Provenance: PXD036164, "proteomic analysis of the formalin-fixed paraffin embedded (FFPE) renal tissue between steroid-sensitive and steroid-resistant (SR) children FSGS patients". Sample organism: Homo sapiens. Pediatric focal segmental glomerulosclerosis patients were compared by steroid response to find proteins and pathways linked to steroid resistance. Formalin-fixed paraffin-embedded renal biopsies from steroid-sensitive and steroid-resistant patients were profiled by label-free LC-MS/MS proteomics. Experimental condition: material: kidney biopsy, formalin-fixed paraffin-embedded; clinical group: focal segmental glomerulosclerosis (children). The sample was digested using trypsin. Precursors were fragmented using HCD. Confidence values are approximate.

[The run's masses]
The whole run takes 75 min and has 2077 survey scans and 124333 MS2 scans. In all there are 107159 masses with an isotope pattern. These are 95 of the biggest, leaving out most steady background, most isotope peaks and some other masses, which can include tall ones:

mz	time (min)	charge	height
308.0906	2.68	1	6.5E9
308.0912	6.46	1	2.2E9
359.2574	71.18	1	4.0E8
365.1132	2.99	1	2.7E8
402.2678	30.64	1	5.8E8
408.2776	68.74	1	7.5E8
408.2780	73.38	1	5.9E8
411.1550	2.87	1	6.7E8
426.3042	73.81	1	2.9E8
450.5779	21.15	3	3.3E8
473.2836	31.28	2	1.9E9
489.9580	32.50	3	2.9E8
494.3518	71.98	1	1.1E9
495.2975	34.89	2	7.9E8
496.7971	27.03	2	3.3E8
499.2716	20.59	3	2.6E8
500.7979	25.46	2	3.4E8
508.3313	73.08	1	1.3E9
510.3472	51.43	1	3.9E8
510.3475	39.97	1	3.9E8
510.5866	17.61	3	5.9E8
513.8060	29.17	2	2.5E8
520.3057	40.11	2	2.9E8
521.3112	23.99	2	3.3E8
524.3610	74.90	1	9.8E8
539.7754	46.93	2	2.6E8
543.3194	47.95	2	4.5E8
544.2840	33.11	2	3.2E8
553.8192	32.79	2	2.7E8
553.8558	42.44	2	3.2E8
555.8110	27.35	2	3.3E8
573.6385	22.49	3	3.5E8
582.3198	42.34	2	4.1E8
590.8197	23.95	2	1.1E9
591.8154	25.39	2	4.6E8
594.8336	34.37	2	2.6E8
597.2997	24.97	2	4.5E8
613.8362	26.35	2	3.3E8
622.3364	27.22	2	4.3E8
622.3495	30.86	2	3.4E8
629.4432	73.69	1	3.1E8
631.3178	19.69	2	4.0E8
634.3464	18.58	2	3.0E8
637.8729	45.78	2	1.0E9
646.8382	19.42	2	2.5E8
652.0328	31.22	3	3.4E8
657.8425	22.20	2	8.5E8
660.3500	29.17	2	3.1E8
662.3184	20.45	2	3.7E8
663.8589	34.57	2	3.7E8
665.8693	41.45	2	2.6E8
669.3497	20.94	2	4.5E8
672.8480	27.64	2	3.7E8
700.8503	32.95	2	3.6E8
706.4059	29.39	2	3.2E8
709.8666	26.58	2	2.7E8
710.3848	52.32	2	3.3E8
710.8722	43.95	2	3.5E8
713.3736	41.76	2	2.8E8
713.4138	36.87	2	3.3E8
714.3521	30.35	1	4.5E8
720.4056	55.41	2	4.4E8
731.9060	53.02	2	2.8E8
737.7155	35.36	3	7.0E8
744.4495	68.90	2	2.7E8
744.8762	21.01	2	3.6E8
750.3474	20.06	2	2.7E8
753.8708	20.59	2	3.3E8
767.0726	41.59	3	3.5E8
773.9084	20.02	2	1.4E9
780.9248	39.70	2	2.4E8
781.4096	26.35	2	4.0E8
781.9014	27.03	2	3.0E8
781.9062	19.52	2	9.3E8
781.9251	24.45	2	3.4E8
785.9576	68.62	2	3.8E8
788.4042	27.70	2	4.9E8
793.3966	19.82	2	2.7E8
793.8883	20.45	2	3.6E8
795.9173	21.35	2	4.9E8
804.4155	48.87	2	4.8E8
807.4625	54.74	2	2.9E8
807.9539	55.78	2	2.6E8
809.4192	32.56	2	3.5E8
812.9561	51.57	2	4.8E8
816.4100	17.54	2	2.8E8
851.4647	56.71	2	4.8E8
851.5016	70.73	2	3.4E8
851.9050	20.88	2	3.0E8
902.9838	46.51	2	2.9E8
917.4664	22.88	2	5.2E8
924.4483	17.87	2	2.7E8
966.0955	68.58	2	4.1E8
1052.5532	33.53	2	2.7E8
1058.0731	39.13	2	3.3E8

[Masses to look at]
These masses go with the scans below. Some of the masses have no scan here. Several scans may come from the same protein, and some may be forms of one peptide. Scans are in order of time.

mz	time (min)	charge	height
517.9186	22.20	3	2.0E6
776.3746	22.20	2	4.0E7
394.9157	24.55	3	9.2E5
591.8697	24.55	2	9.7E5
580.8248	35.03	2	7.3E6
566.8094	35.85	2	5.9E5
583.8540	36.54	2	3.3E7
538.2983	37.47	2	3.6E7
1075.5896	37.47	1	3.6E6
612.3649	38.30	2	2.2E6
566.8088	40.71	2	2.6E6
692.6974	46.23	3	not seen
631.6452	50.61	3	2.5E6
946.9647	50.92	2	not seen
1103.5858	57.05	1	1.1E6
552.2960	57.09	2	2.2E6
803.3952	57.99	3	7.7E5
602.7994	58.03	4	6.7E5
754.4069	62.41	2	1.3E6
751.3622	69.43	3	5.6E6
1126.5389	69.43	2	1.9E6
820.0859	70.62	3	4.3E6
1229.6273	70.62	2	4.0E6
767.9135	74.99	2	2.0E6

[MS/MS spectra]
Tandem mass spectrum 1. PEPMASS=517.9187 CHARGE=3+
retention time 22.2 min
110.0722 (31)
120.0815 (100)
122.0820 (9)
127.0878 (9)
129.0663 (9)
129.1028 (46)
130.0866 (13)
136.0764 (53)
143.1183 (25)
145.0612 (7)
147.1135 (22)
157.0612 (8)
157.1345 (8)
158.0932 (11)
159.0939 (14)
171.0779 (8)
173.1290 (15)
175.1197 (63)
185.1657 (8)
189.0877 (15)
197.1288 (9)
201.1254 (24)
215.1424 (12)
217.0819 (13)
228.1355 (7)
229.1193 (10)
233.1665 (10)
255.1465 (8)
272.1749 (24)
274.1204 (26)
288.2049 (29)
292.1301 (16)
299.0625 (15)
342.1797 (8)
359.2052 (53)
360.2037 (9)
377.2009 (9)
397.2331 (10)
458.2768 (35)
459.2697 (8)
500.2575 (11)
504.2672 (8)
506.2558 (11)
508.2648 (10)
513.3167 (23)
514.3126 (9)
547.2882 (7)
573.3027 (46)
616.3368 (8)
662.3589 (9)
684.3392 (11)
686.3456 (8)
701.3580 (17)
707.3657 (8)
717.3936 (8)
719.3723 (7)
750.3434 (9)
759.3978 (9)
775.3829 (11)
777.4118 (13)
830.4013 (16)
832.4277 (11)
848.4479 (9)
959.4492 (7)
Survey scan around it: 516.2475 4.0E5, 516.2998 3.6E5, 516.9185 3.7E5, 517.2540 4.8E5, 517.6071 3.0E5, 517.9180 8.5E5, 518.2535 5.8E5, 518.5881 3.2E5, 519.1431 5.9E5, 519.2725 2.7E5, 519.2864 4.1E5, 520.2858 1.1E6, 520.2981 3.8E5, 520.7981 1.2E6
Interpreted peaks: 175.1197 y1 +R | 272.1749 y2 +P | 359.2052 y3 +S | 458.2768 y4 +V | 573.3027 y5 +D | 701.3580 y6 +Q | 830.4013 y7 +E | 959.4492 y8 +E | 145.0612 b2 +GS | 292.1301 b3 +F | 506.2558 b5 +IT | 158.0932 y1-NH3 | 255.1465 y2-NH3 | 342.1797 y3-NH3 | 684.3392 y6-NH3 | 274.1204 b3-H2O | 171.0779 int. TS-H2O | 189.0877 int. TS | 217.0819 int. SE | 120.0815 F immonium
First choice: GSFITSEEQDVSPR
Conf.: almost certain

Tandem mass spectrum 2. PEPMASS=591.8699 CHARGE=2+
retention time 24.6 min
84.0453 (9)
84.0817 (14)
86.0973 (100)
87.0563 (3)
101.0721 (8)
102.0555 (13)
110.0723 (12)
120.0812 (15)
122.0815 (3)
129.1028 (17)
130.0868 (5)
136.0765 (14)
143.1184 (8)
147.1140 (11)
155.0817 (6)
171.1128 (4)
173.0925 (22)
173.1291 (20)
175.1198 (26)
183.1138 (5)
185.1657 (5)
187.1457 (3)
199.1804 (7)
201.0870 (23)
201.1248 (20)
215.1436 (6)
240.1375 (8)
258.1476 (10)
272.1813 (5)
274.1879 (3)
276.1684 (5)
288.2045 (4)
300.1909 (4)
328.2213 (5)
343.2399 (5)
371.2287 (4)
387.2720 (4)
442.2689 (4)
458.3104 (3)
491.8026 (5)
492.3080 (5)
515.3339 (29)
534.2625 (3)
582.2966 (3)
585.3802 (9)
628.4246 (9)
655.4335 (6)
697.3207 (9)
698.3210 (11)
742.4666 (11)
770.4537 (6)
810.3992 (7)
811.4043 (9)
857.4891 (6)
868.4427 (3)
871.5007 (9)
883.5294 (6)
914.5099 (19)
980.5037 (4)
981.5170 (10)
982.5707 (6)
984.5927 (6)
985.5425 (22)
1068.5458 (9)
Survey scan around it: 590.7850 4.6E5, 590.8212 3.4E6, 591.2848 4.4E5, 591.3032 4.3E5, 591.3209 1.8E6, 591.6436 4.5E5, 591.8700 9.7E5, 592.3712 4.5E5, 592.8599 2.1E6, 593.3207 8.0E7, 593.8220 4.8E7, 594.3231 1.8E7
Interpreted peaks: 175.1198 y1 +R | 655.4335 y5 | 328.2213 y5++ | 770.4537 y6 +D | 883.5294 y7 +L | 442.2689 y7++ | 491.8026 y8++ +V | 201.1248 b2 +SL | 300.1909 b3 +V | 183.1138 b2-H2O | 173.1291 a2 | 371.2287 int. DLK(me) | 84.0453 Q-NH3 immonium | 86.0973 L/I immonium | 101.0721 Q immonium | 492.3080 y8++ M+1
First choice: SLVLDLK(me)QPR
Conf.: highly likely

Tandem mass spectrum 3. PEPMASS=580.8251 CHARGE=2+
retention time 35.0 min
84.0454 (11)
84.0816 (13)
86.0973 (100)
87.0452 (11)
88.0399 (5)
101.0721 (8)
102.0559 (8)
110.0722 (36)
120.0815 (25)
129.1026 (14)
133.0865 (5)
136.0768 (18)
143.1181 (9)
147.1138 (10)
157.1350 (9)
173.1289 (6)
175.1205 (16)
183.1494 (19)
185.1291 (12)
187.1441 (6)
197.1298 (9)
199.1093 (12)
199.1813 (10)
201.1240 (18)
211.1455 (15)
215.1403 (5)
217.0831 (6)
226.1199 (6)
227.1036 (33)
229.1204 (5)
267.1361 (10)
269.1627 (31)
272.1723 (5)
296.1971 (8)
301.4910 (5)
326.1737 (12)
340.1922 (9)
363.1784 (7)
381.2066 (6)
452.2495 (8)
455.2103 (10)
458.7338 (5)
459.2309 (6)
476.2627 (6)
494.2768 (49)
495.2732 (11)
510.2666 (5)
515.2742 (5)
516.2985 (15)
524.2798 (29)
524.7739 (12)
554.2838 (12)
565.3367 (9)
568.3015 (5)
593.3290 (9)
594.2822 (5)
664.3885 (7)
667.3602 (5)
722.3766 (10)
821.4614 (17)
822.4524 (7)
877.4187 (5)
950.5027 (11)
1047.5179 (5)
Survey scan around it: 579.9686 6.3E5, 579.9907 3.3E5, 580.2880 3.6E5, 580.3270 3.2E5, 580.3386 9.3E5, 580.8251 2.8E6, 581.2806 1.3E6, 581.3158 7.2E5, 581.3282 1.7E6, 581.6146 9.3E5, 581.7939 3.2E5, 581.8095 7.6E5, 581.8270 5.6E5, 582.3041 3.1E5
Interpreted peaks: 269.1627 y2 +HL | 494.2768 y4 +PQ | 722.3766 y6 +EV | 821.4614 y7 +V | 950.5027 y8 +E | 524.2798 y9++ +P | 211.1455 b2 +LP | 340.1922 b3 +E | 568.3015 b5 +VE | 667.3602 b6 +V | 515.2742 b9++ +PQH | 476.2627 y4-H2O | 183.1494 a2 | 197.1298 int. VP | 199.1093 int. PE-CO | 201.1240 int. EV-CO | 226.1199 int. PQ | 227.1036 int. PE | 229.1204 int. EV | 326.1737 int. PEV | 363.1784 int. PQH | 554.2838 int. PEVEV | 84.0454 E-H2O immonium | 86.0973 L/I immonium | 101.0721 Q immonium | 102.0559 E immonium | 110.0722 H immonium
First choice: LPEVEVPQHL
Conf.: almost certain

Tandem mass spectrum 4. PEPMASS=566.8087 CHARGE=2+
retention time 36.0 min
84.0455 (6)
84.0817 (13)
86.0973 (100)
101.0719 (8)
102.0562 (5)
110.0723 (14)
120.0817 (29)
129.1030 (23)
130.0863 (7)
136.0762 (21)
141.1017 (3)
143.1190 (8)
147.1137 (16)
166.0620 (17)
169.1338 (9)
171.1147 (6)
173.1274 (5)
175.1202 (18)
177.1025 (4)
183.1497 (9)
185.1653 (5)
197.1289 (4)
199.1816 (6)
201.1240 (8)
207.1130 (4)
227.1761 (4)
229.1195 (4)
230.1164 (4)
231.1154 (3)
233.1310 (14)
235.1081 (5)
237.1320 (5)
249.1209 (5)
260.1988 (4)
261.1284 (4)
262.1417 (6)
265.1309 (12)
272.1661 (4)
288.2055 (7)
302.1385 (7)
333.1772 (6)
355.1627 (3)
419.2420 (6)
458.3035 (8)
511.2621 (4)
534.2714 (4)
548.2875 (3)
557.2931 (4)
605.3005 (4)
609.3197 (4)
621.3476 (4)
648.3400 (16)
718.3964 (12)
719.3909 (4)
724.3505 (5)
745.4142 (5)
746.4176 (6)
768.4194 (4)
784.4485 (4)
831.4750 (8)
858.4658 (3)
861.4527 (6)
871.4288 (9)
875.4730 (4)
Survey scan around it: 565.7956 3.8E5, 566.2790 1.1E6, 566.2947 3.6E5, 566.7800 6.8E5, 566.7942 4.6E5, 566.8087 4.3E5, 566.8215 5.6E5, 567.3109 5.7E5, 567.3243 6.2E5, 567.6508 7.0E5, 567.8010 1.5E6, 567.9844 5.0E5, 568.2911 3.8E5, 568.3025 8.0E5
Interpreted peaks: 175.1202 y1 +R | 419.2420 y3 +PF | 605.3005 y4 +E(cam) | 718.3964 y5 +L | 831.4750 y6 +L | 302.1385 b3 +SDV | 86.0973 L/I immonium | 120.0817 F immonium
First choice: SDVLLE(cam)PFR
Conf.: more likely than not

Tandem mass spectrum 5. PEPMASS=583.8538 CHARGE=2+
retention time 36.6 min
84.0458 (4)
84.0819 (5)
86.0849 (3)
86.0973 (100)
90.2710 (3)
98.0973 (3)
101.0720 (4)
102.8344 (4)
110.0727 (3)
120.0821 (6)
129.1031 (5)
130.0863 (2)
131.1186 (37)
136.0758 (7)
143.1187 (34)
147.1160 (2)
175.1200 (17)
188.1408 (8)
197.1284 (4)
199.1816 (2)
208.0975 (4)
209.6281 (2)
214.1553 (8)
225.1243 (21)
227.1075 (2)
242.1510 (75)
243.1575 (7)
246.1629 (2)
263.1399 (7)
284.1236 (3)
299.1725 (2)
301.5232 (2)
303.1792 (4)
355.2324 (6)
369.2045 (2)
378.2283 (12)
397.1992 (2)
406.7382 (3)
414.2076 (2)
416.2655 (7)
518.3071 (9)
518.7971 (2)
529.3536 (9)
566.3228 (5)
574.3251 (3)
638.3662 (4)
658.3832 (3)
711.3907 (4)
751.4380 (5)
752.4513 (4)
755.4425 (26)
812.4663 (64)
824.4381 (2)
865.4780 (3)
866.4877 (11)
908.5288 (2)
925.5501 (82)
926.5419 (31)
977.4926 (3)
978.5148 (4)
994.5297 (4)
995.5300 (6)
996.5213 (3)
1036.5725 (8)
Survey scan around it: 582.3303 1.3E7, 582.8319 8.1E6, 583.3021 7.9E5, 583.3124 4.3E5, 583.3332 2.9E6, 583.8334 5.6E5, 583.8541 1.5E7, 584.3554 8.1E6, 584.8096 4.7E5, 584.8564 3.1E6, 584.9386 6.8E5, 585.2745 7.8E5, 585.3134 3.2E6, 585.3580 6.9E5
Interpreted peaks: 175.1200 y1 +R | 303.1792 y2 +Q | 416.2655 y3 +L | 529.3536 y4 +I | 658.3832 y5 +E | 755.4425 y6 +P | 378.2283 y6++ | 812.4663 y7 +G | 406.7382 y7++ | 925.5501 y8 +L | 242.1510 b2 +LQ | 355.2324 b3 +L | 751.4380 b7 | 908.5288 y8-NH3 | 1036.5725 y9-NH3 | 518.3071 y9-H2O++ | 518.7971 y9-NH3++ | 225.1243 b2-NH3 | 214.1553 a2 | 284.1236 int. GPE | 299.1725 int. QLG | 84.0458 E-H2O immonium | 86.0973 L/I immonium | 101.0720 Q immonium
First choice: LQLGPEILQR
Conf.: almost certain

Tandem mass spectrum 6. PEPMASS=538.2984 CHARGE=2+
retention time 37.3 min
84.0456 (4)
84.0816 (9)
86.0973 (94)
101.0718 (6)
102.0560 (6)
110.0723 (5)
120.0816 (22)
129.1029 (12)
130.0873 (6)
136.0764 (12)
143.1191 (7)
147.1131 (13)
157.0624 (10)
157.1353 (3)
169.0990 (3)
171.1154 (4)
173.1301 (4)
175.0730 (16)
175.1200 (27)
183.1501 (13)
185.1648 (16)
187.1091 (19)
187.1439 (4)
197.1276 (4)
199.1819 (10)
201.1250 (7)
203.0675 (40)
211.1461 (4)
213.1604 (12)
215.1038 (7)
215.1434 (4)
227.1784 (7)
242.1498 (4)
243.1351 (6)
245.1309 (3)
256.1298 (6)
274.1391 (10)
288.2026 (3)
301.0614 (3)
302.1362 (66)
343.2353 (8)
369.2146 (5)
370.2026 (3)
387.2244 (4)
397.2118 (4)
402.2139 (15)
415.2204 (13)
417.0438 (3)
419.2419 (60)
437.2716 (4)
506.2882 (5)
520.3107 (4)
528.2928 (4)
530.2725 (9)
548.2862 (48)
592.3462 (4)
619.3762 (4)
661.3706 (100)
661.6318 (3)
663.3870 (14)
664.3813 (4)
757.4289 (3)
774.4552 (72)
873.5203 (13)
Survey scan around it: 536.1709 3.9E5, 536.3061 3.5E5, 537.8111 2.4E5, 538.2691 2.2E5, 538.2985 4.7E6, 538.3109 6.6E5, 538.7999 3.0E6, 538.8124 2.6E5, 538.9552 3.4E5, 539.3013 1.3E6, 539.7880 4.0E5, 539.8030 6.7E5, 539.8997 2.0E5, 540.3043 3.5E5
Interpreted peaks: 175.1200 y1 +R | 419.2419 y3 +PF | 548.2862 y4 +E | 661.3706 y5 +L | 774.4552 y6 +L | 873.5203 y7 +V | 203.0675 b2 +SD | 302.1362 b3 +V | 415.2204 b4 +L | 402.2139 y3-NH3 | 530.2725 y4-H2O | 757.4289 y6-NH3 | 397.2118 b4-H2O | 175.0730 a2 | 274.1391 a3 | 387.2244 a4 | 185.1648 int. VL-CO | 187.1091 int. DV-CO | 199.1819 int. LL-CO | 213.1604 int. VL | 215.1038 int. DV | 227.1784 int. LL | 243.1351 int. LE | 245.1309 int. PF | 84.0456 E-H2O immonium | 86.0973 L/I immonium | 102.0560 E immonium | 120.0816 F immonium
First choice: SDVLLEPFR
Conf.: almost certain

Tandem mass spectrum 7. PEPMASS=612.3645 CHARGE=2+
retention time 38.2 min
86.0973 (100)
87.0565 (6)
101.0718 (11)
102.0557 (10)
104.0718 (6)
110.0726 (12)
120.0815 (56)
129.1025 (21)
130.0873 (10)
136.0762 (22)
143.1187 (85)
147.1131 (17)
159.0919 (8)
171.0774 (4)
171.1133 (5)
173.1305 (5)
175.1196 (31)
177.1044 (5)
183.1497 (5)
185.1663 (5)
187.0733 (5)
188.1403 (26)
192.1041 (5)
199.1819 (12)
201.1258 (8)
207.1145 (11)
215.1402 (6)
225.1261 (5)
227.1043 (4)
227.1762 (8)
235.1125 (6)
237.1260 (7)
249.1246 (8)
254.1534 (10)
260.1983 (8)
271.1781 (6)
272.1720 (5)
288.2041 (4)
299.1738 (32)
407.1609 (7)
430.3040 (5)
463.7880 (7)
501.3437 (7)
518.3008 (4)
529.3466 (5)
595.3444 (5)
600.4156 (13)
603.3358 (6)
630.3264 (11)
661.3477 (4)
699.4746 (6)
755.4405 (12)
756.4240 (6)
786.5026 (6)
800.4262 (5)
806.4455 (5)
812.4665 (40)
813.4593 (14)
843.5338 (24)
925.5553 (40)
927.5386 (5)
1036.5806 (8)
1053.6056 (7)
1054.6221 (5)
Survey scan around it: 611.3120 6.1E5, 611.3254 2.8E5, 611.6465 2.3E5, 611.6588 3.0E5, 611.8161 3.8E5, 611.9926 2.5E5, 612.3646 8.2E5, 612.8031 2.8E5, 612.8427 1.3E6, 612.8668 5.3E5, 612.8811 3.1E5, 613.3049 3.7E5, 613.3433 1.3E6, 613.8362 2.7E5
Compared with scan 5, this peptide measures about 57.02 Da heavier. Recurring here: that scan's y1, y4, y6, y7 and y8. Shifted by that mass: that scan's b2 to 299.1738.
Interpreted peaks: 175.1196 y1 +R | 529.3466 y4 +ILQ | 755.4405 y6 +PE | 812.4665 y7 +G | 925.5553 y8 +L | 1053.6056 y9 +Q | 171.1133 b1 +(cam)-L | 299.1738 b2 +Q | 1036.5806 y9-NH3 | 518.3008 y9-H2O++ | 143.1187 a1 | 271.1781 a2 | 199.1819 int. IL-CO | 227.1043 int. PE | 227.1762 int. IL | 86.0973 L/I immonium | 101.0718 Q immonium | 102.0557 E immonium
First choice: (cam)-LQLGPEILQR
Conf.: highly likely

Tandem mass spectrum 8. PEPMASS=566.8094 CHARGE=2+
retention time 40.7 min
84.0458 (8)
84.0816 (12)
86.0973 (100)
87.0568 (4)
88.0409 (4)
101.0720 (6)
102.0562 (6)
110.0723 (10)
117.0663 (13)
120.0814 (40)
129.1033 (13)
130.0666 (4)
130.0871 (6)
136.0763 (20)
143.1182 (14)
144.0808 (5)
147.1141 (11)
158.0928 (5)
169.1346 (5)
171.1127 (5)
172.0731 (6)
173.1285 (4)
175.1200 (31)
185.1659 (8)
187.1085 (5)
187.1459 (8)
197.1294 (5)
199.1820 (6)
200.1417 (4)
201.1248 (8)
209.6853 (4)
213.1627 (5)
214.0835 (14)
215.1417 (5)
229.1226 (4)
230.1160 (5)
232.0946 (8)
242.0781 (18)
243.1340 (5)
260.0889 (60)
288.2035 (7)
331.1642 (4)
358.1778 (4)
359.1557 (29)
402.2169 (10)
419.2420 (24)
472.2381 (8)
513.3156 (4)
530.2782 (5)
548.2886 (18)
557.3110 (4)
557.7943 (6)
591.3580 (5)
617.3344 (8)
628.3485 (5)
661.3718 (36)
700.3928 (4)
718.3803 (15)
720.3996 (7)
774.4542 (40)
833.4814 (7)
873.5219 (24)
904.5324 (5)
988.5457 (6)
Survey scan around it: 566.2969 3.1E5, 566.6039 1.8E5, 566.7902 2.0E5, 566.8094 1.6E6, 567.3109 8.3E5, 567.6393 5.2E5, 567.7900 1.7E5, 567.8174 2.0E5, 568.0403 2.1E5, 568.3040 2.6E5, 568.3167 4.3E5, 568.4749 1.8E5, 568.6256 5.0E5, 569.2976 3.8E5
Relative to scan 6, the neutral mass is about 57.02 Da heavier. Shared peaks include scan 6's y1, y3, y4, y5, y6 and y7. Shifted by that mass: that scan's b2 to 260.0889, b3 to 359.1557, b4 to 472.2381.
Interpreted peaks: 175.1200 y1 +R | 419.2420 y3 +PF | 548.2886 y4 +E | 661.3718 y5 +L | 774.4542 y6 +L | 873.5219 y7 +V | 988.5457 y8 +D | 260.0889 b2 +(cam)-SD | 359.1557 b3 +V | 472.2381 b4 +L | 158.0928 y1-NH3 | 402.2169 y3-NH3 | 530.2782 y4-H2O | 242.0781 b2-H2O | 117.0663 a1 | 232.0946 a2 | 331.1642 a3 | 557.7943 precursor-H2O++ | 185.1659 int. VL-CO | 213.1627 int. VL | 215.1417 int. LE-CO | 243.1340 int. LE | 84.0458 E-H2O immonium | 86.0973 L/I immonium | 88.0409 D immonium | 102.0562 E immonium | 120.0814 F immonium
First choice: (cam)-SDVLLEPFR
Conf.: highly likely

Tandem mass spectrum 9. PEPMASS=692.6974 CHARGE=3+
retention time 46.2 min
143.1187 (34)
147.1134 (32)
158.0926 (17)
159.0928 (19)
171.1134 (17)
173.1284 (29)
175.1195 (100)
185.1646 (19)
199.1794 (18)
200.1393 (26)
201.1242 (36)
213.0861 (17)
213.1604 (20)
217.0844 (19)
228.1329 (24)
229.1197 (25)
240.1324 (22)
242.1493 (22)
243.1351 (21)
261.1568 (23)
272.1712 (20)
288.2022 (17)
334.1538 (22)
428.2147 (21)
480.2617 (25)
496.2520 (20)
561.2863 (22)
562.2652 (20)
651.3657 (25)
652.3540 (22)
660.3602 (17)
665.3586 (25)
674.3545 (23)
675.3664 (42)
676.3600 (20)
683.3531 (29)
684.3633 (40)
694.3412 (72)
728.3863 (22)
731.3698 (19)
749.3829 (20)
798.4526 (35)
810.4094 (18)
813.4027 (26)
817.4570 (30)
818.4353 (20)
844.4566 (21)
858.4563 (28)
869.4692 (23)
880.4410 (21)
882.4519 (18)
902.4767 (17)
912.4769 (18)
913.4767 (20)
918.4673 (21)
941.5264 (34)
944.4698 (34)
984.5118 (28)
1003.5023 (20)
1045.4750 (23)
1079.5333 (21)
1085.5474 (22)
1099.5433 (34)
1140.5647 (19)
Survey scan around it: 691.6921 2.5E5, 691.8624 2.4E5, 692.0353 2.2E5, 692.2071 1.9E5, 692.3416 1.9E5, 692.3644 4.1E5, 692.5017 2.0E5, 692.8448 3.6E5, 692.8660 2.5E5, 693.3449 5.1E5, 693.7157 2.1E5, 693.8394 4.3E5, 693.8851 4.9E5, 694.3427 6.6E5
Interpreted peaks: none made
First choice: not identified

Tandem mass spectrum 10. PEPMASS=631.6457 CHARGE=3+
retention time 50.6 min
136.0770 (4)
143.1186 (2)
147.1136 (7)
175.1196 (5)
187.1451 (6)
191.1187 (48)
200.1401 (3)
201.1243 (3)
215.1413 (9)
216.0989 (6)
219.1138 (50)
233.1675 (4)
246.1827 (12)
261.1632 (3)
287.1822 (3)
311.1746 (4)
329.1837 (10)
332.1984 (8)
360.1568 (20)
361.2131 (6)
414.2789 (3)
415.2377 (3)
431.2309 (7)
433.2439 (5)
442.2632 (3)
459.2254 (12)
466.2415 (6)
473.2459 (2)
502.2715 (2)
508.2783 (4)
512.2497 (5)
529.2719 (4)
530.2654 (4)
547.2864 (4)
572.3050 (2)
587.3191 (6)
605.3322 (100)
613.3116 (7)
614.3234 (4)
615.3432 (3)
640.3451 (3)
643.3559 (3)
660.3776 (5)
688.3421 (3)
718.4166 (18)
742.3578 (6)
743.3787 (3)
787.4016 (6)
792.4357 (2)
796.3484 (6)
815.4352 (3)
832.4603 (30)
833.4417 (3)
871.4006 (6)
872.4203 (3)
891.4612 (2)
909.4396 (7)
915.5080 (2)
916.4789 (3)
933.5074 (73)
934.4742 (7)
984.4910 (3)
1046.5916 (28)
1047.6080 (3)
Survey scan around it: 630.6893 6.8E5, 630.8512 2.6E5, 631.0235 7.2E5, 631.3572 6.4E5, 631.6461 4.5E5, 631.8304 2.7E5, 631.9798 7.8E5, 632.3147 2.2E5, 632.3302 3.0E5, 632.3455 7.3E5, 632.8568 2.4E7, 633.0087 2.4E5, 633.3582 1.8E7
Interpreted peaks: 175.1196 y1 +R | 466.2415 y4 +GFS | 613.3116 y5 +F | 742.3578 y6 +E | 871.4006 y7 +E | 984.4910 y8 +L | 219.1138 b4++ | 796.3484 b7 +TEE | 909.4396 b8 +I | 143.1186 a2
First choice: IGEHTEEILEEFGFSR
Conf.: almost certain

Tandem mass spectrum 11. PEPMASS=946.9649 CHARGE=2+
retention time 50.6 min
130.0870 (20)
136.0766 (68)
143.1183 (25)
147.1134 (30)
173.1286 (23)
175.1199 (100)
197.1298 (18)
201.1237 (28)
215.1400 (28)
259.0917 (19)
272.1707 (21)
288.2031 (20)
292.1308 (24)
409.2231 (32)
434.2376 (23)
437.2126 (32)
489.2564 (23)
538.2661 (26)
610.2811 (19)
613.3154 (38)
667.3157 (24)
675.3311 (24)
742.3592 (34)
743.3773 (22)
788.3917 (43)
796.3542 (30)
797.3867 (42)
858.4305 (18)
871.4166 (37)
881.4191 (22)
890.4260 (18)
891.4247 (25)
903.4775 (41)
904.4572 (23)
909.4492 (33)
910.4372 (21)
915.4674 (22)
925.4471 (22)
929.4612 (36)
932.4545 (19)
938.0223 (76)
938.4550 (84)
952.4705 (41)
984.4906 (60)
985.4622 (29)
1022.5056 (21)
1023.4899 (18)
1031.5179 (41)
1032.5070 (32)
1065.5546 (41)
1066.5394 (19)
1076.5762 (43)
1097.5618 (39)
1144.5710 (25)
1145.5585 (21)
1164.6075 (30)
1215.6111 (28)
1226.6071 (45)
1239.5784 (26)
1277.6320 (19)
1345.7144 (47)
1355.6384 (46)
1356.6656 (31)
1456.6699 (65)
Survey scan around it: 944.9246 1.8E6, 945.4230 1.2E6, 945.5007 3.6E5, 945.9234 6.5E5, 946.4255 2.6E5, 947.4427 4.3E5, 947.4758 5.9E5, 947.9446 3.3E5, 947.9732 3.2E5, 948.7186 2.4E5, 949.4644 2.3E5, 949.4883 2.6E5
The same neutral mass as scan 10, at another charge and at about the same time. Recurring here: scan 10's b7, b8, y1, y5, y6, y7 and y8.
Interpreted peaks: 175.1199 y1 +R | 409.2231 y3 +FS | 613.3154 y5 +FG | 742.3592 y6 +E | 871.4166 y7 +E | 984.4906 y8 +L | 1097.5618 y9 +I | 1226.6071 y10 +E | 1355.6384 y11 +E | 1456.6699 y12 +T | 797.3867 y13++ +H | 890.4260 y15++ +GE | 437.2126 b4 | 538.2661 b5 +T | 667.3157 b6 +E | 796.3542 b7 +E | 909.4492 b8 +I | 1022.5056 b9 +L | 788.3917 y13-H2O++ | 881.4191 y15-H2O++ | 891.4247 b8-H2O | 143.1183 a2 | 938.4550 precursor-NH3++ | 292.1308 int. GFS
First choice: IGEHTEEILEEFGFSR
Conf.: almost certain

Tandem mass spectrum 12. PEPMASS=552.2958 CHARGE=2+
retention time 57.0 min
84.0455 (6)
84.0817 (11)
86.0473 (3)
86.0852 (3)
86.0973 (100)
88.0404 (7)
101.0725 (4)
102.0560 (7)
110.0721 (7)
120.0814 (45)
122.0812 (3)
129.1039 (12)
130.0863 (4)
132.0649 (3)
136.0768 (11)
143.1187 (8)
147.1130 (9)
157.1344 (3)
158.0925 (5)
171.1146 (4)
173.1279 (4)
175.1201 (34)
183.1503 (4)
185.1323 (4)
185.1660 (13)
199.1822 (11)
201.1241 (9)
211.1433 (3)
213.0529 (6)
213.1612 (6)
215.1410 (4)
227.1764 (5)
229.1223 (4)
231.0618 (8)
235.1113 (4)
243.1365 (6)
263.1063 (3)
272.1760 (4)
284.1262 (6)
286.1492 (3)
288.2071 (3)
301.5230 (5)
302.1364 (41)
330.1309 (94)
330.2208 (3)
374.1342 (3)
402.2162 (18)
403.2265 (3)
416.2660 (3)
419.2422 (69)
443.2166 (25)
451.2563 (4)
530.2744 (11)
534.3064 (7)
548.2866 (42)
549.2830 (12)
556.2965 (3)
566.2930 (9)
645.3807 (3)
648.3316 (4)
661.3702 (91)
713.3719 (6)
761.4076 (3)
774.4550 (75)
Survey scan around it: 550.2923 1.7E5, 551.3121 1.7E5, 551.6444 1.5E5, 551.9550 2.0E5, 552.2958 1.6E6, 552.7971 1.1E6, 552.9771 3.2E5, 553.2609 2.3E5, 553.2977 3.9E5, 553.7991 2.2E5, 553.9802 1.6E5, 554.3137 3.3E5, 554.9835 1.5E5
Compared with scan 6, the neutral mass is about 27.99 Da heavier. Shared peaks include that scan's y1, y3, y4, y5 and y6. Shifted by that mass: scan 6's b2 to 231.0618, b3 to 330.1309, b4 to 443.2166.
Interpreted peaks: 175.1201 y1 +R | 419.2422 y3 +PF | 548.2866 y4 +E | 661.3702 y5 +L | 774.4550 y6 +L | 231.0618 b2 +(fo)-SD | 330.1309 b3 +V | 443.2166 b4 +L | 556.2965 b5 +L | 158.0925 y1-NH3 | 402.2162 y3-NH3 | 530.2744 y4-H2O | 213.0529 b2-H2O | 88.0404 a1 | 302.1364 a3 | 185.1660 int. VL-CO | 199.1822 int. LL-CO | 213.1612 int. VL | 215.1410 int. LE-CO | 227.1764 int. LL | 243.1365 int. LE | 84.0455 E-H2O immonium | 86.0973 L/I immonium | 102.0560 E immonium | 120.0814 F immonium
First choice: (fo)-SDVLLEPFR
Conf.: highly likely

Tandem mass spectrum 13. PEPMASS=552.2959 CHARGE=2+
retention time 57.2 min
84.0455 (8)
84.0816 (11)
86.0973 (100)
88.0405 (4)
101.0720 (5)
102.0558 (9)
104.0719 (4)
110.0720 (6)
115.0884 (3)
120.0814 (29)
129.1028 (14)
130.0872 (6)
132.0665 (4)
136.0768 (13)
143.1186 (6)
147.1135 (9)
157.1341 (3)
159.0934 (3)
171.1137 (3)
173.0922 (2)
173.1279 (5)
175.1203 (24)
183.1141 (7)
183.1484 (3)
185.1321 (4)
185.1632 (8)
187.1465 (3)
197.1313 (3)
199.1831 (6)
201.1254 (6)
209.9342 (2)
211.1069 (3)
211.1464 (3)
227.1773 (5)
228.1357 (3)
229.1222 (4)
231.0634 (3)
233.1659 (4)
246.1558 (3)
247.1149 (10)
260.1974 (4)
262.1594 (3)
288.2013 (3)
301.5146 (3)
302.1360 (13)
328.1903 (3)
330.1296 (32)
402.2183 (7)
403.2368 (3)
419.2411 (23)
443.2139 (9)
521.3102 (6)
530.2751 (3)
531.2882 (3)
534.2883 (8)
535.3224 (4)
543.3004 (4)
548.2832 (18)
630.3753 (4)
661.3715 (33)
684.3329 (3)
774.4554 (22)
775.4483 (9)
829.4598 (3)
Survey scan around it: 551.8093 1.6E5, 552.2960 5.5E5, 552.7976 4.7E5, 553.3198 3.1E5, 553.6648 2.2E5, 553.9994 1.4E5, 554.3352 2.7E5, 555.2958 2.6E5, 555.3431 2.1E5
The same precursor as scan 12 and at about the same time. The peaks in common include scan 12's b2, b3, b4, y1, y3, y4, y5 and y6.
Interpreted peaks: 175.1203 y1 +R | 419.2411 y3 +PF | 548.2832 y4 +E | 661.3715 y5 +L | 774.4554 y6 +L | 231.0634 b2 +(fo)-SD | 330.1296 b3 +V | 443.2139 b4 +L | 402.2183 y3-NH3 | 530.2751 y4-H2O | 88.0405 a1 | 302.1360 a3 | 199.1831 int. LL-CO | 227.1773 int. LL | 328.1903 int. DVL | 84.0455 E-H2O immonium | 86.0973 L/I immonium | 102.0558 E immonium | 120.0814 F immonium
First choice: (fo)-SDVLLEPFR
Conf.: highly likely

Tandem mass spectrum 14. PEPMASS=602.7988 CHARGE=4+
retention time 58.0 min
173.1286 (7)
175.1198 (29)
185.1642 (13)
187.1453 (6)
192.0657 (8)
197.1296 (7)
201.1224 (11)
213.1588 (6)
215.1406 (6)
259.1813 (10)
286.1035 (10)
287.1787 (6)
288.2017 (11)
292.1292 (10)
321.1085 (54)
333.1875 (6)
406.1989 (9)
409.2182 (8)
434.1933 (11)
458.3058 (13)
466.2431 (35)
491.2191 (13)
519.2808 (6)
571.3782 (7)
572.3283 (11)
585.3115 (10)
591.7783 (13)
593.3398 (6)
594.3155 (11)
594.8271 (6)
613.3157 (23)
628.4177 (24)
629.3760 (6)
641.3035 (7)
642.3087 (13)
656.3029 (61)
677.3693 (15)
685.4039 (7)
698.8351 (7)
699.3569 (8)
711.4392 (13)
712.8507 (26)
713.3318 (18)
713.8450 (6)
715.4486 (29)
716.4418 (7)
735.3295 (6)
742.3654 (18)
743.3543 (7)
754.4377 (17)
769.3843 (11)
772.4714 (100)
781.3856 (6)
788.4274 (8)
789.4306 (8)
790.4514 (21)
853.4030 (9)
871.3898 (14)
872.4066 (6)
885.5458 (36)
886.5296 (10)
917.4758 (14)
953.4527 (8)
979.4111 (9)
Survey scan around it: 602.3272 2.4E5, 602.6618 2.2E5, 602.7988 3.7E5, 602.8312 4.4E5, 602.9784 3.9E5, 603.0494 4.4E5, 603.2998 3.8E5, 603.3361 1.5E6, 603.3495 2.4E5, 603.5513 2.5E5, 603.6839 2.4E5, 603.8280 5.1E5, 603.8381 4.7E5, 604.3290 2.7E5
Against scan 10, the neutral mass is about 515.25 Da heavier. Shared peaks include scan 10's y1, y4, y5, y6 and y7.
Interpreted peaks: 175.1198 y1 +R | 409.2182 y3 +FS | 466.2431 y4 +G | 613.3157 y5 +F | 742.3654 y6 +E | 871.3898 y7 +E | 591.7783 b10++ | 656.3029 b11++ +E | 712.8507 b12++ +I | 769.3843 b13++ +L | 853.4030 y14-NH3++ | 292.1292 int. GFS
First choice: RDPFIGEHTEEILEEFGFSR
Conf.: highly likely

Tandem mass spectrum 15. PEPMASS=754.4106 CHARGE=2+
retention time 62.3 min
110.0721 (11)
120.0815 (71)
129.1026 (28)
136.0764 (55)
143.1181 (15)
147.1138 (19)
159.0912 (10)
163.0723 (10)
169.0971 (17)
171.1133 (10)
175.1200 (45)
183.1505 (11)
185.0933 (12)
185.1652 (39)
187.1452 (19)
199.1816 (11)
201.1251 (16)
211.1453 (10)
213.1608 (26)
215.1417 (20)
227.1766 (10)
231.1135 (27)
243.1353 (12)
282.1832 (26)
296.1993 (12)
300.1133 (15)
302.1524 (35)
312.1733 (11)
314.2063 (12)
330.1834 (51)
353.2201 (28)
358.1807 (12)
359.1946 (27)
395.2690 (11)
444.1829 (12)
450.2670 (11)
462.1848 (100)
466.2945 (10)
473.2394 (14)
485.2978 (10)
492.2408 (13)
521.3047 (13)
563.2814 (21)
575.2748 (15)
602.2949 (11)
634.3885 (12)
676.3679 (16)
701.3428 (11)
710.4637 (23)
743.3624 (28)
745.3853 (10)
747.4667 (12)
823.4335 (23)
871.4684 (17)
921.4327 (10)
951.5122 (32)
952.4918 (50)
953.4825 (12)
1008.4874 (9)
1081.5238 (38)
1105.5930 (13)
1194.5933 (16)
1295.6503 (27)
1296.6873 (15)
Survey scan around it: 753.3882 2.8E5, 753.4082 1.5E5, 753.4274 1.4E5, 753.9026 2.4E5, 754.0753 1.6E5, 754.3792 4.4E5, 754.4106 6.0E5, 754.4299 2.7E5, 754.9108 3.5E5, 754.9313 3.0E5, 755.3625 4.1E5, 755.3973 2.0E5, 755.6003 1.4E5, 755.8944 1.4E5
Interpreted peaks: 175.1200 y1 +R | 492.2408 y4 +STQ(deam) | 563.2814 y5 +A | 676.3679 y6 +L | 823.4335 y7 +F | 952.4918 y8 +E | 1081.5238 y9 +E | 1194.5933 y10 +L | 1295.6503 y11 +T | 213.1608 b2 +LV | 314.2063 b3 +T | 296.1993 b3-H2O | 185.1652 a2 | 120.0815 F immonium
First choice: LVTLEEFLASTQ(deam)R
Conf.: highly likely

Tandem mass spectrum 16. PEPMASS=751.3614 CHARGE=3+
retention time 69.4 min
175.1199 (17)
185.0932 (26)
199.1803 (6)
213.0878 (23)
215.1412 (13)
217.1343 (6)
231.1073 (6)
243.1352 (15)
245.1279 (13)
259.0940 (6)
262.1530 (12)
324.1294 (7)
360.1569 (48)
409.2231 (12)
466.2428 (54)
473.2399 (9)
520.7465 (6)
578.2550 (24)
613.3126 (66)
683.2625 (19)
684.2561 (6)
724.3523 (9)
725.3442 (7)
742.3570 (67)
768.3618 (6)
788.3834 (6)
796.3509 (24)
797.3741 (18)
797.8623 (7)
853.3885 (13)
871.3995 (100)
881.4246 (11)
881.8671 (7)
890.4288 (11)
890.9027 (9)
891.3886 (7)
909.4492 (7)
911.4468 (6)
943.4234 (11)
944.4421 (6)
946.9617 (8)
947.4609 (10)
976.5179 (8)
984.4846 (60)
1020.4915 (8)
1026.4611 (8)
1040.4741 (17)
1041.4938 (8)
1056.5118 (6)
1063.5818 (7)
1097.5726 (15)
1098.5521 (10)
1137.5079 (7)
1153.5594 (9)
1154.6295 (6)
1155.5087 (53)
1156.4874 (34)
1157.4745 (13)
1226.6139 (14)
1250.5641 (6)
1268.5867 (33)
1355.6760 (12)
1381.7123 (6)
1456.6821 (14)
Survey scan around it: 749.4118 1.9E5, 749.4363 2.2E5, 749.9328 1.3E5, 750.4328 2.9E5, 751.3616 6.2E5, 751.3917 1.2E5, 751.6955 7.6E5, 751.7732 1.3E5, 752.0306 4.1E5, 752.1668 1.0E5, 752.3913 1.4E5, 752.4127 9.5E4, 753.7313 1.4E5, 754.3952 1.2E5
Compared with scan 14, the neutral mass is about 156.10 Da lighter. Shared peaks include that scan's y1, y3, y4, y5, y6 and y7. Shifted by that mass, divided by the ion's charge: scan 14's b11++ to 578.2550 (b10++ here).
Interpreted peaks: 175.1199 y1 +R | 262.1530 y2 +S | 409.2231 y3 +F | 466.2428 y4 +G | 613.3126 y5 +F | 742.3570 y6 +E | 871.3995 y7 +E | 984.4846 y8 +L | 1097.5726 y9 +I | 1226.6139 y10 +E | 890.4288 y15++ | 946.9617 y16++ +I | 1020.4915 y17++ +F | 213.0878 b2 +DP | 360.1569 b3 +F | 473.2399 b4 +I | 1026.4611 b9 | 1155.5087 b10 +E | 578.2550 b10++ | 1268.5867 b11 +I | 245.1279 y2-NH3 | 724.3523 y6-H2O | 853.3885 y7-H2O | 788.3834 y13-H2O++ | 1250.5641 b11-H2O | 185.0932 a2 | 215.1412 int. EI-CO | 243.1352 int. EI | 259.0940 int. EE | 324.1294 int. GEH | 947.4609 y16++ M+1
First choice: DPFIGEHTEEILEEFGFSR
Conf.: almost certain

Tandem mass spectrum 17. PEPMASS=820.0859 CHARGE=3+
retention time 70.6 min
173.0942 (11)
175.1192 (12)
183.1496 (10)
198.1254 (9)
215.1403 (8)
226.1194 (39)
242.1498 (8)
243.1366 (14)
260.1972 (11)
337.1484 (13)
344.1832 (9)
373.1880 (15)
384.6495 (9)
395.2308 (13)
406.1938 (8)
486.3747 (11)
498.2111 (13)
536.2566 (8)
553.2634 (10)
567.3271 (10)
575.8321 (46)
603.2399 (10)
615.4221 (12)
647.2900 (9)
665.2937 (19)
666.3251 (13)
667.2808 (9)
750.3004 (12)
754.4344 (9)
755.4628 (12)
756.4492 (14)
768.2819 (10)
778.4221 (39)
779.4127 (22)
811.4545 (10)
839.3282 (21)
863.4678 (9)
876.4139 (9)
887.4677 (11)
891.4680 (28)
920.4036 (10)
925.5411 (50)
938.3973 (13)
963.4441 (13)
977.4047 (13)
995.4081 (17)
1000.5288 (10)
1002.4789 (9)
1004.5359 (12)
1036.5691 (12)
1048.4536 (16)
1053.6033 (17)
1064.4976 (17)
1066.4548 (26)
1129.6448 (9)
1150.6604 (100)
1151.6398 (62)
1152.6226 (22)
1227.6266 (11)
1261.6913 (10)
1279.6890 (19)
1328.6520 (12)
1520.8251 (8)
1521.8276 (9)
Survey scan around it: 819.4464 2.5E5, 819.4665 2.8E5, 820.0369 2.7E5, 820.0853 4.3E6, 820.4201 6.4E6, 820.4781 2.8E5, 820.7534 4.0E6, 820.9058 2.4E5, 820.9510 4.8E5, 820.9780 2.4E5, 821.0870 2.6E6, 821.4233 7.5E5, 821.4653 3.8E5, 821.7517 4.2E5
Interpreted peaks: 260.1972 y2 +IK | 925.5411 y7 | 1053.6033 y8 +Q | 1150.6604 y9 +P | 575.8321 y9++ | 1279.6890 y10 +E | 1520.8251 y13 +GAI | 173.0942 b2 +TA | 768.2819 b7 | 839.3282 b8 +A | 938.3973 b9 +V | 995.4081 b10 +G | 1066.4548 b11 +A | 1036.5691 y8-NH3 | 1261.6913 y10-H2O | 603.2399 b6-H2O | 977.4047 b10-H2O | 1048.4536 b11-H2O | 242.1498 int. GAI | 373.1880 int. PQF | 553.2634 int. FYEL | 665.2937 int. PQFYE | 1521.8276 y13 M+1
First choice: TADGEFM(ox)AVGAIEPQFYELLIK
Conf.: almost certain

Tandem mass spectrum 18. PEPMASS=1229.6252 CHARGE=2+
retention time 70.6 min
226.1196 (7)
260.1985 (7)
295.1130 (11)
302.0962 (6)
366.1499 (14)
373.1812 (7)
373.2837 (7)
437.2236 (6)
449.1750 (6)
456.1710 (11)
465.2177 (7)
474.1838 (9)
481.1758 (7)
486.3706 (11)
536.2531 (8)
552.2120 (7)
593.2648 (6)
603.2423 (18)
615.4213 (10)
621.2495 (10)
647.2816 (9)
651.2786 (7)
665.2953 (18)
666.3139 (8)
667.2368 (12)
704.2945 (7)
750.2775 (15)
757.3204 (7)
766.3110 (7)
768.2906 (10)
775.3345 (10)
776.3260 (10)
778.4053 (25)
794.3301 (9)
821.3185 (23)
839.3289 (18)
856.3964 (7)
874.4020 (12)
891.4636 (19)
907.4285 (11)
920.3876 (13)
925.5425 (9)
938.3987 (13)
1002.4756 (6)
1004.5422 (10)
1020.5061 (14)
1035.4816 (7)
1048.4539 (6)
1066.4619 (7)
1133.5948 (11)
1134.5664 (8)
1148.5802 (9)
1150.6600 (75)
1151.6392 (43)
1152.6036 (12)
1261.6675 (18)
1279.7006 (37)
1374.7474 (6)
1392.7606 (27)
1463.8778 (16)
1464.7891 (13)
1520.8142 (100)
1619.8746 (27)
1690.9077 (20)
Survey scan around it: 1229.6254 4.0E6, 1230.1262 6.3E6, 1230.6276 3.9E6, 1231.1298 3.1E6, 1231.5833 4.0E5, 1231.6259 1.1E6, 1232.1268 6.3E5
The same neutral mass as scan 17, at another charge and at about the same time. Shared peaks include scan 17's b8, b9, b11, y2, y7, y9, y10 and y13.
Interpreted peaks: 260.1985 y2 +IK | 373.2837 y3 +L | 486.3706 y4 +L | 615.4213 y5 +E | 925.5425 y7 +FY | 1150.6600 y9 +PQ | 1279.7006 y10 +E | 1392.7606 y11 +I | 1520.8142 y13 +GA | 474.1838 b5 | 621.2495 b6 +F | 768.2906 b7 +M(ox) | 839.3289 b8 +A | 938.3987 b9 +V | 1066.4619 b11 +GA | 1261.6675 y10-H2O | 1374.7474 y11-H2O | 1134.5664 y20-H2O++ | 456.1710 b5-H2O | 603.2423 b6-H2O | 704.2945 b7-CH4SO | 750.2775 b7-H2O | 775.3345 b8-CH4SO | 821.3185 b8-H2O | 874.4020 b9-CH4SO | 920.3876 b9-H2O | 1048.4539 b11-H2O | 226.1196 int. PQ | 295.1130 int. FM(ox) | 366.1499 int. FM(ox)A | 465.2177 int. FM(ox)AV | 481.1758 int. GEFM(ox) | 536.2531 int. PQFY | 665.2953 int. PQFYE
First choice: TADGEFM(ox)AVGAIEPQFYELLIK
Conf.: almost certain

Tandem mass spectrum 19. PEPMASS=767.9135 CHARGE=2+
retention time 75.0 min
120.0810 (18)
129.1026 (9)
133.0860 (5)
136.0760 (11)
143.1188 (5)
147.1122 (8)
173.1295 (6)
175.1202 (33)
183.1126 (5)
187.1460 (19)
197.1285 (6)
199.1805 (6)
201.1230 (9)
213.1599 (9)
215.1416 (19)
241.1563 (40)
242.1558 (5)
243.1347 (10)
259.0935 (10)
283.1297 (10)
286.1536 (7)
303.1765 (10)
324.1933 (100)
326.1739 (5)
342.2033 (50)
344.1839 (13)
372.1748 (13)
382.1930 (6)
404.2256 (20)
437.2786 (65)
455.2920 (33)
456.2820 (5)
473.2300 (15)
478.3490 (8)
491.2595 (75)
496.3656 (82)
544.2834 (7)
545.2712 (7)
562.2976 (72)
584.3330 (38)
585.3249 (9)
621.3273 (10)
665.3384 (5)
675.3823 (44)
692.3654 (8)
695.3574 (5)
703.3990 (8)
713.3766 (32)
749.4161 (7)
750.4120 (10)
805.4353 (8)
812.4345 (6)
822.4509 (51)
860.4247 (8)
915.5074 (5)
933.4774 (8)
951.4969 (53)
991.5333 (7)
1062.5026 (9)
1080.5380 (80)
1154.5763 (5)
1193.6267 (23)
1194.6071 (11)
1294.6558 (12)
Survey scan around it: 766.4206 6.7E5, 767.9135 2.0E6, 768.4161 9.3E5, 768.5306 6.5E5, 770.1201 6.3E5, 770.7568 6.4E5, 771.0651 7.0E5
Interpreted peaks: 175.1202 y1 +R | 303.1765 y2 +Q | 404.2256 y3 +T | 491.2595 y4 +S | 562.2976 y5 +A | 675.3823 y6 +L | 822.4509 y7 +F | 951.4969 y8 +E | 1080.5380 y9 +E | 1193.6267 y10 +L | 241.1563 b2 +(fo)-LV | 342.2033 b3 +T | 455.2920 b4 +L | 584.3330 b5 +E | 713.3766 b6 +E | 286.1536 y2-NH3 | 544.2834 y5-H2O | 545.2712 y5-NH3 | 933.4774 y8-H2O | 324.1933 b3-H2O | 437.2786 b4-H2O | 213.1599 a2 | 173.1295 int. VT-CO | 183.1126 int. VT-H2O | 187.1460 int. TL-CO | 197.1285 int. TL-H2O | 201.1230 int. VT | 215.1416 int. TL | 243.1347 int. LE | 259.0935 int. EE | 326.1739 int. TLE-H2O | 344.1839 int. TLE | 473.2300 int. TLEE | 120.0810 F immonium
First choice: (fo)-LVTLEEFLASTQR
Conf.: highly likely

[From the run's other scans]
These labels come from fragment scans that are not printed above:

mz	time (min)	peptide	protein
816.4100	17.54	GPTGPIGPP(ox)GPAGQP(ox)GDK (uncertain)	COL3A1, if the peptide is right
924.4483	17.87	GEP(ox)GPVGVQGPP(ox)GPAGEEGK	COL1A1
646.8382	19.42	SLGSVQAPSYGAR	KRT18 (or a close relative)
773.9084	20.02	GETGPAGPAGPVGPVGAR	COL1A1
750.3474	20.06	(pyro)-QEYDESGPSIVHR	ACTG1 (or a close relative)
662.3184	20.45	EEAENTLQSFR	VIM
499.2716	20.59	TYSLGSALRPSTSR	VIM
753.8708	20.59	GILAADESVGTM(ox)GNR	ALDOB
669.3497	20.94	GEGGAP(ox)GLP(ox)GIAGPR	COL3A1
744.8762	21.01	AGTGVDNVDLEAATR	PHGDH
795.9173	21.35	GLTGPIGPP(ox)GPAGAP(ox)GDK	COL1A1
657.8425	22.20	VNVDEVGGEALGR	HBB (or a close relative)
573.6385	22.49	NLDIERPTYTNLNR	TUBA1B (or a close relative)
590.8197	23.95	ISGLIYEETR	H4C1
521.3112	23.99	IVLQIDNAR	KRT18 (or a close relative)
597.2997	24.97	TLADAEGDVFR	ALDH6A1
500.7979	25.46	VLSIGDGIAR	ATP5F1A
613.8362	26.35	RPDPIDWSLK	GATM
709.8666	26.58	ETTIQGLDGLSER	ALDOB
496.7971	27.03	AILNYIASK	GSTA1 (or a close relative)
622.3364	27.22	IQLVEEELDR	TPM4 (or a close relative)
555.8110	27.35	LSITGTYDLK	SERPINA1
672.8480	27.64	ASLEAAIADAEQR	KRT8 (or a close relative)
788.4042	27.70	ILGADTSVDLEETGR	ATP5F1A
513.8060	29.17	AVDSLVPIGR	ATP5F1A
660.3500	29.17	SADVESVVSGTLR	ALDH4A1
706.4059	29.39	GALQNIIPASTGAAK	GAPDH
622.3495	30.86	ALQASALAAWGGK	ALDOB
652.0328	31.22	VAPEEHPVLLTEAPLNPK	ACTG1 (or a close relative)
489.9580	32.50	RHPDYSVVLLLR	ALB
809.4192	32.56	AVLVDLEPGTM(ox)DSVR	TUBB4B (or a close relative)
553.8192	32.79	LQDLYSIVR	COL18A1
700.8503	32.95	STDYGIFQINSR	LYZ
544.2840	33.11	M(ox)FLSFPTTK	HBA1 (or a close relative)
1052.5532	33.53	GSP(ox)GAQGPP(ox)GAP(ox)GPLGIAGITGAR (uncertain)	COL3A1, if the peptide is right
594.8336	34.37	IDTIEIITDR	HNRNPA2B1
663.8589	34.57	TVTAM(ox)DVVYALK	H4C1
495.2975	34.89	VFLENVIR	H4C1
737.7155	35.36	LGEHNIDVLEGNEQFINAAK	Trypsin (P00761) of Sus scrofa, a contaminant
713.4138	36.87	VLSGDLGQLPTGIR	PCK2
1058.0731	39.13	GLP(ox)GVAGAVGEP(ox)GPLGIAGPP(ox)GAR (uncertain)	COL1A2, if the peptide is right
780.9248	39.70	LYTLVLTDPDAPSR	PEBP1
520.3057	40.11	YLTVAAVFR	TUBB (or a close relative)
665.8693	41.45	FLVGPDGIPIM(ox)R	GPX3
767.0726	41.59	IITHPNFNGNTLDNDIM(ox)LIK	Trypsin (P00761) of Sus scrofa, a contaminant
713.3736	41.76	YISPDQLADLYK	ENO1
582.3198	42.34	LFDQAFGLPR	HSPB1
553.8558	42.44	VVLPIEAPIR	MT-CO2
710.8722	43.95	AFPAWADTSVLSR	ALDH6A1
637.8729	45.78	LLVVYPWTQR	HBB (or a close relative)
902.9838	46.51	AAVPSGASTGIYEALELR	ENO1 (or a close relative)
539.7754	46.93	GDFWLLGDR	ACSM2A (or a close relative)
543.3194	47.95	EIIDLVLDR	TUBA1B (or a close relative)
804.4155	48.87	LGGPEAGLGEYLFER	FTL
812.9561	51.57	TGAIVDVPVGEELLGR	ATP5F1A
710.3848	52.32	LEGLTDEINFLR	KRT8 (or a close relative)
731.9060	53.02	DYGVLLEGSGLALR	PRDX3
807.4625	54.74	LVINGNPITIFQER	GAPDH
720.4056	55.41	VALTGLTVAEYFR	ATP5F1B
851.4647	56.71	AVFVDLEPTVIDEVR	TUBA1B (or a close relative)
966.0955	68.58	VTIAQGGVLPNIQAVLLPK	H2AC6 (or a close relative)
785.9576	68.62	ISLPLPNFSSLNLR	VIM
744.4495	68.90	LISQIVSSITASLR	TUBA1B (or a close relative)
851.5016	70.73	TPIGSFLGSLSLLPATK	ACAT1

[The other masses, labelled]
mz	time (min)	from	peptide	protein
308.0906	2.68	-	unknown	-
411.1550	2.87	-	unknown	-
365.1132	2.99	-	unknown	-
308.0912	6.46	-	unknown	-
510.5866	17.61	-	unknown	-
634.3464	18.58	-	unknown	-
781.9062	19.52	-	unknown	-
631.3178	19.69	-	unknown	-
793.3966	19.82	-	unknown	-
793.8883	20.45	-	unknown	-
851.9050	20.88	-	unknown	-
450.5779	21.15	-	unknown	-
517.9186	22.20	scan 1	GSFITSEEQDVSPR	AMACR
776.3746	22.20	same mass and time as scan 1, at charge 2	GSFITSEEQDVSPR	AMACR
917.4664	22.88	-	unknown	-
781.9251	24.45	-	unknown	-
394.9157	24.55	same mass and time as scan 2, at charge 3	SLVLDLK(me)QPR	AMACR
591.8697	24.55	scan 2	SLVLDLK(me)QPR	AMACR
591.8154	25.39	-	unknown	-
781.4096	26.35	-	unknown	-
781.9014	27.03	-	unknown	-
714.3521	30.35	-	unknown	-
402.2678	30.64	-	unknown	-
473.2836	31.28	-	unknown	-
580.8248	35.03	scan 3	LPEVEVPQHL	NUCB1
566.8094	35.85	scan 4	SDVLLE(cam)PFR (uncertain)	AMACR, if the peptide is right
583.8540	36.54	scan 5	LQLGPEILQR	AMACR
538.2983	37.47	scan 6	SDVLLEPFR	AMACR
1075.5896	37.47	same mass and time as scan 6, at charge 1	SDVLLEPFR	AMACR
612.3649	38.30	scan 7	(cam)-LQLGPEILQR	AMACR
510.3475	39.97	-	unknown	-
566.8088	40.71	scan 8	(cam)-SDVLLEPFR	AMACR
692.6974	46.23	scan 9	unknown	-
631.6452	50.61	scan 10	IGEHTEEILEEFGFSR	AMACR
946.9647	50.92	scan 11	IGEHTEEILEEFGFSR	AMACR
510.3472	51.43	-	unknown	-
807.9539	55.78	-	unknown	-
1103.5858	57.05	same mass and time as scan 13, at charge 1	(fo)-SDVLLEPFR	AMACR
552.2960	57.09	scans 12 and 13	(fo)-SDVLLEPFR	AMACR
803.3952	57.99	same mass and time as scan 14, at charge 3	RDPFIGEHTEEILEEFGFSR	AMACR
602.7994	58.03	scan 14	RDPFIGEHTEEILEEFGFSR	AMACR
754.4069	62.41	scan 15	LVTLEEFLASTQ(deam)R	NUCB1
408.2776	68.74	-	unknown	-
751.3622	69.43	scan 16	DPFIGEHTEEILEEFGFSR	AMACR
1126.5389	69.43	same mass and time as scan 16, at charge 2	DPFIGEHTEEILEEFGFSR	AMACR
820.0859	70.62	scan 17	TADGEFM(ox)AVGAIEPQFYELLIK	AMACR
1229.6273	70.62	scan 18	TADGEFM(ox)AVGAIEPQFYELLIK	AMACR
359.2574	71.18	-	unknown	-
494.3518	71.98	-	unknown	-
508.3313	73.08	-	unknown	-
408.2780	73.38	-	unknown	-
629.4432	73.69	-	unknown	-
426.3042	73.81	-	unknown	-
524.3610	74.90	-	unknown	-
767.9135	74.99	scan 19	(fo)-LVTLEEFLASTQR	NUCB1

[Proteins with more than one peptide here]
- Scans 1, 2, 5, 6, 7, 8, 10, 11, 12, 13, 14, 16, 17 and 18: 8 peptides of Alpha-methylacyl-CoA racemase (AMACR, Q9UHK6). These scans cover residues 52-61, 73-81, 88-97, 225-246, 313-326 and 342-361 of its 382 residues. Scan 4 may belong here too.
- Scans 3, 15 and 19: 2 peptides of Nucleobindin-1 (NUCB1, Q02818). These scans cover residues 311-323 and 452-461 of its 461 residues.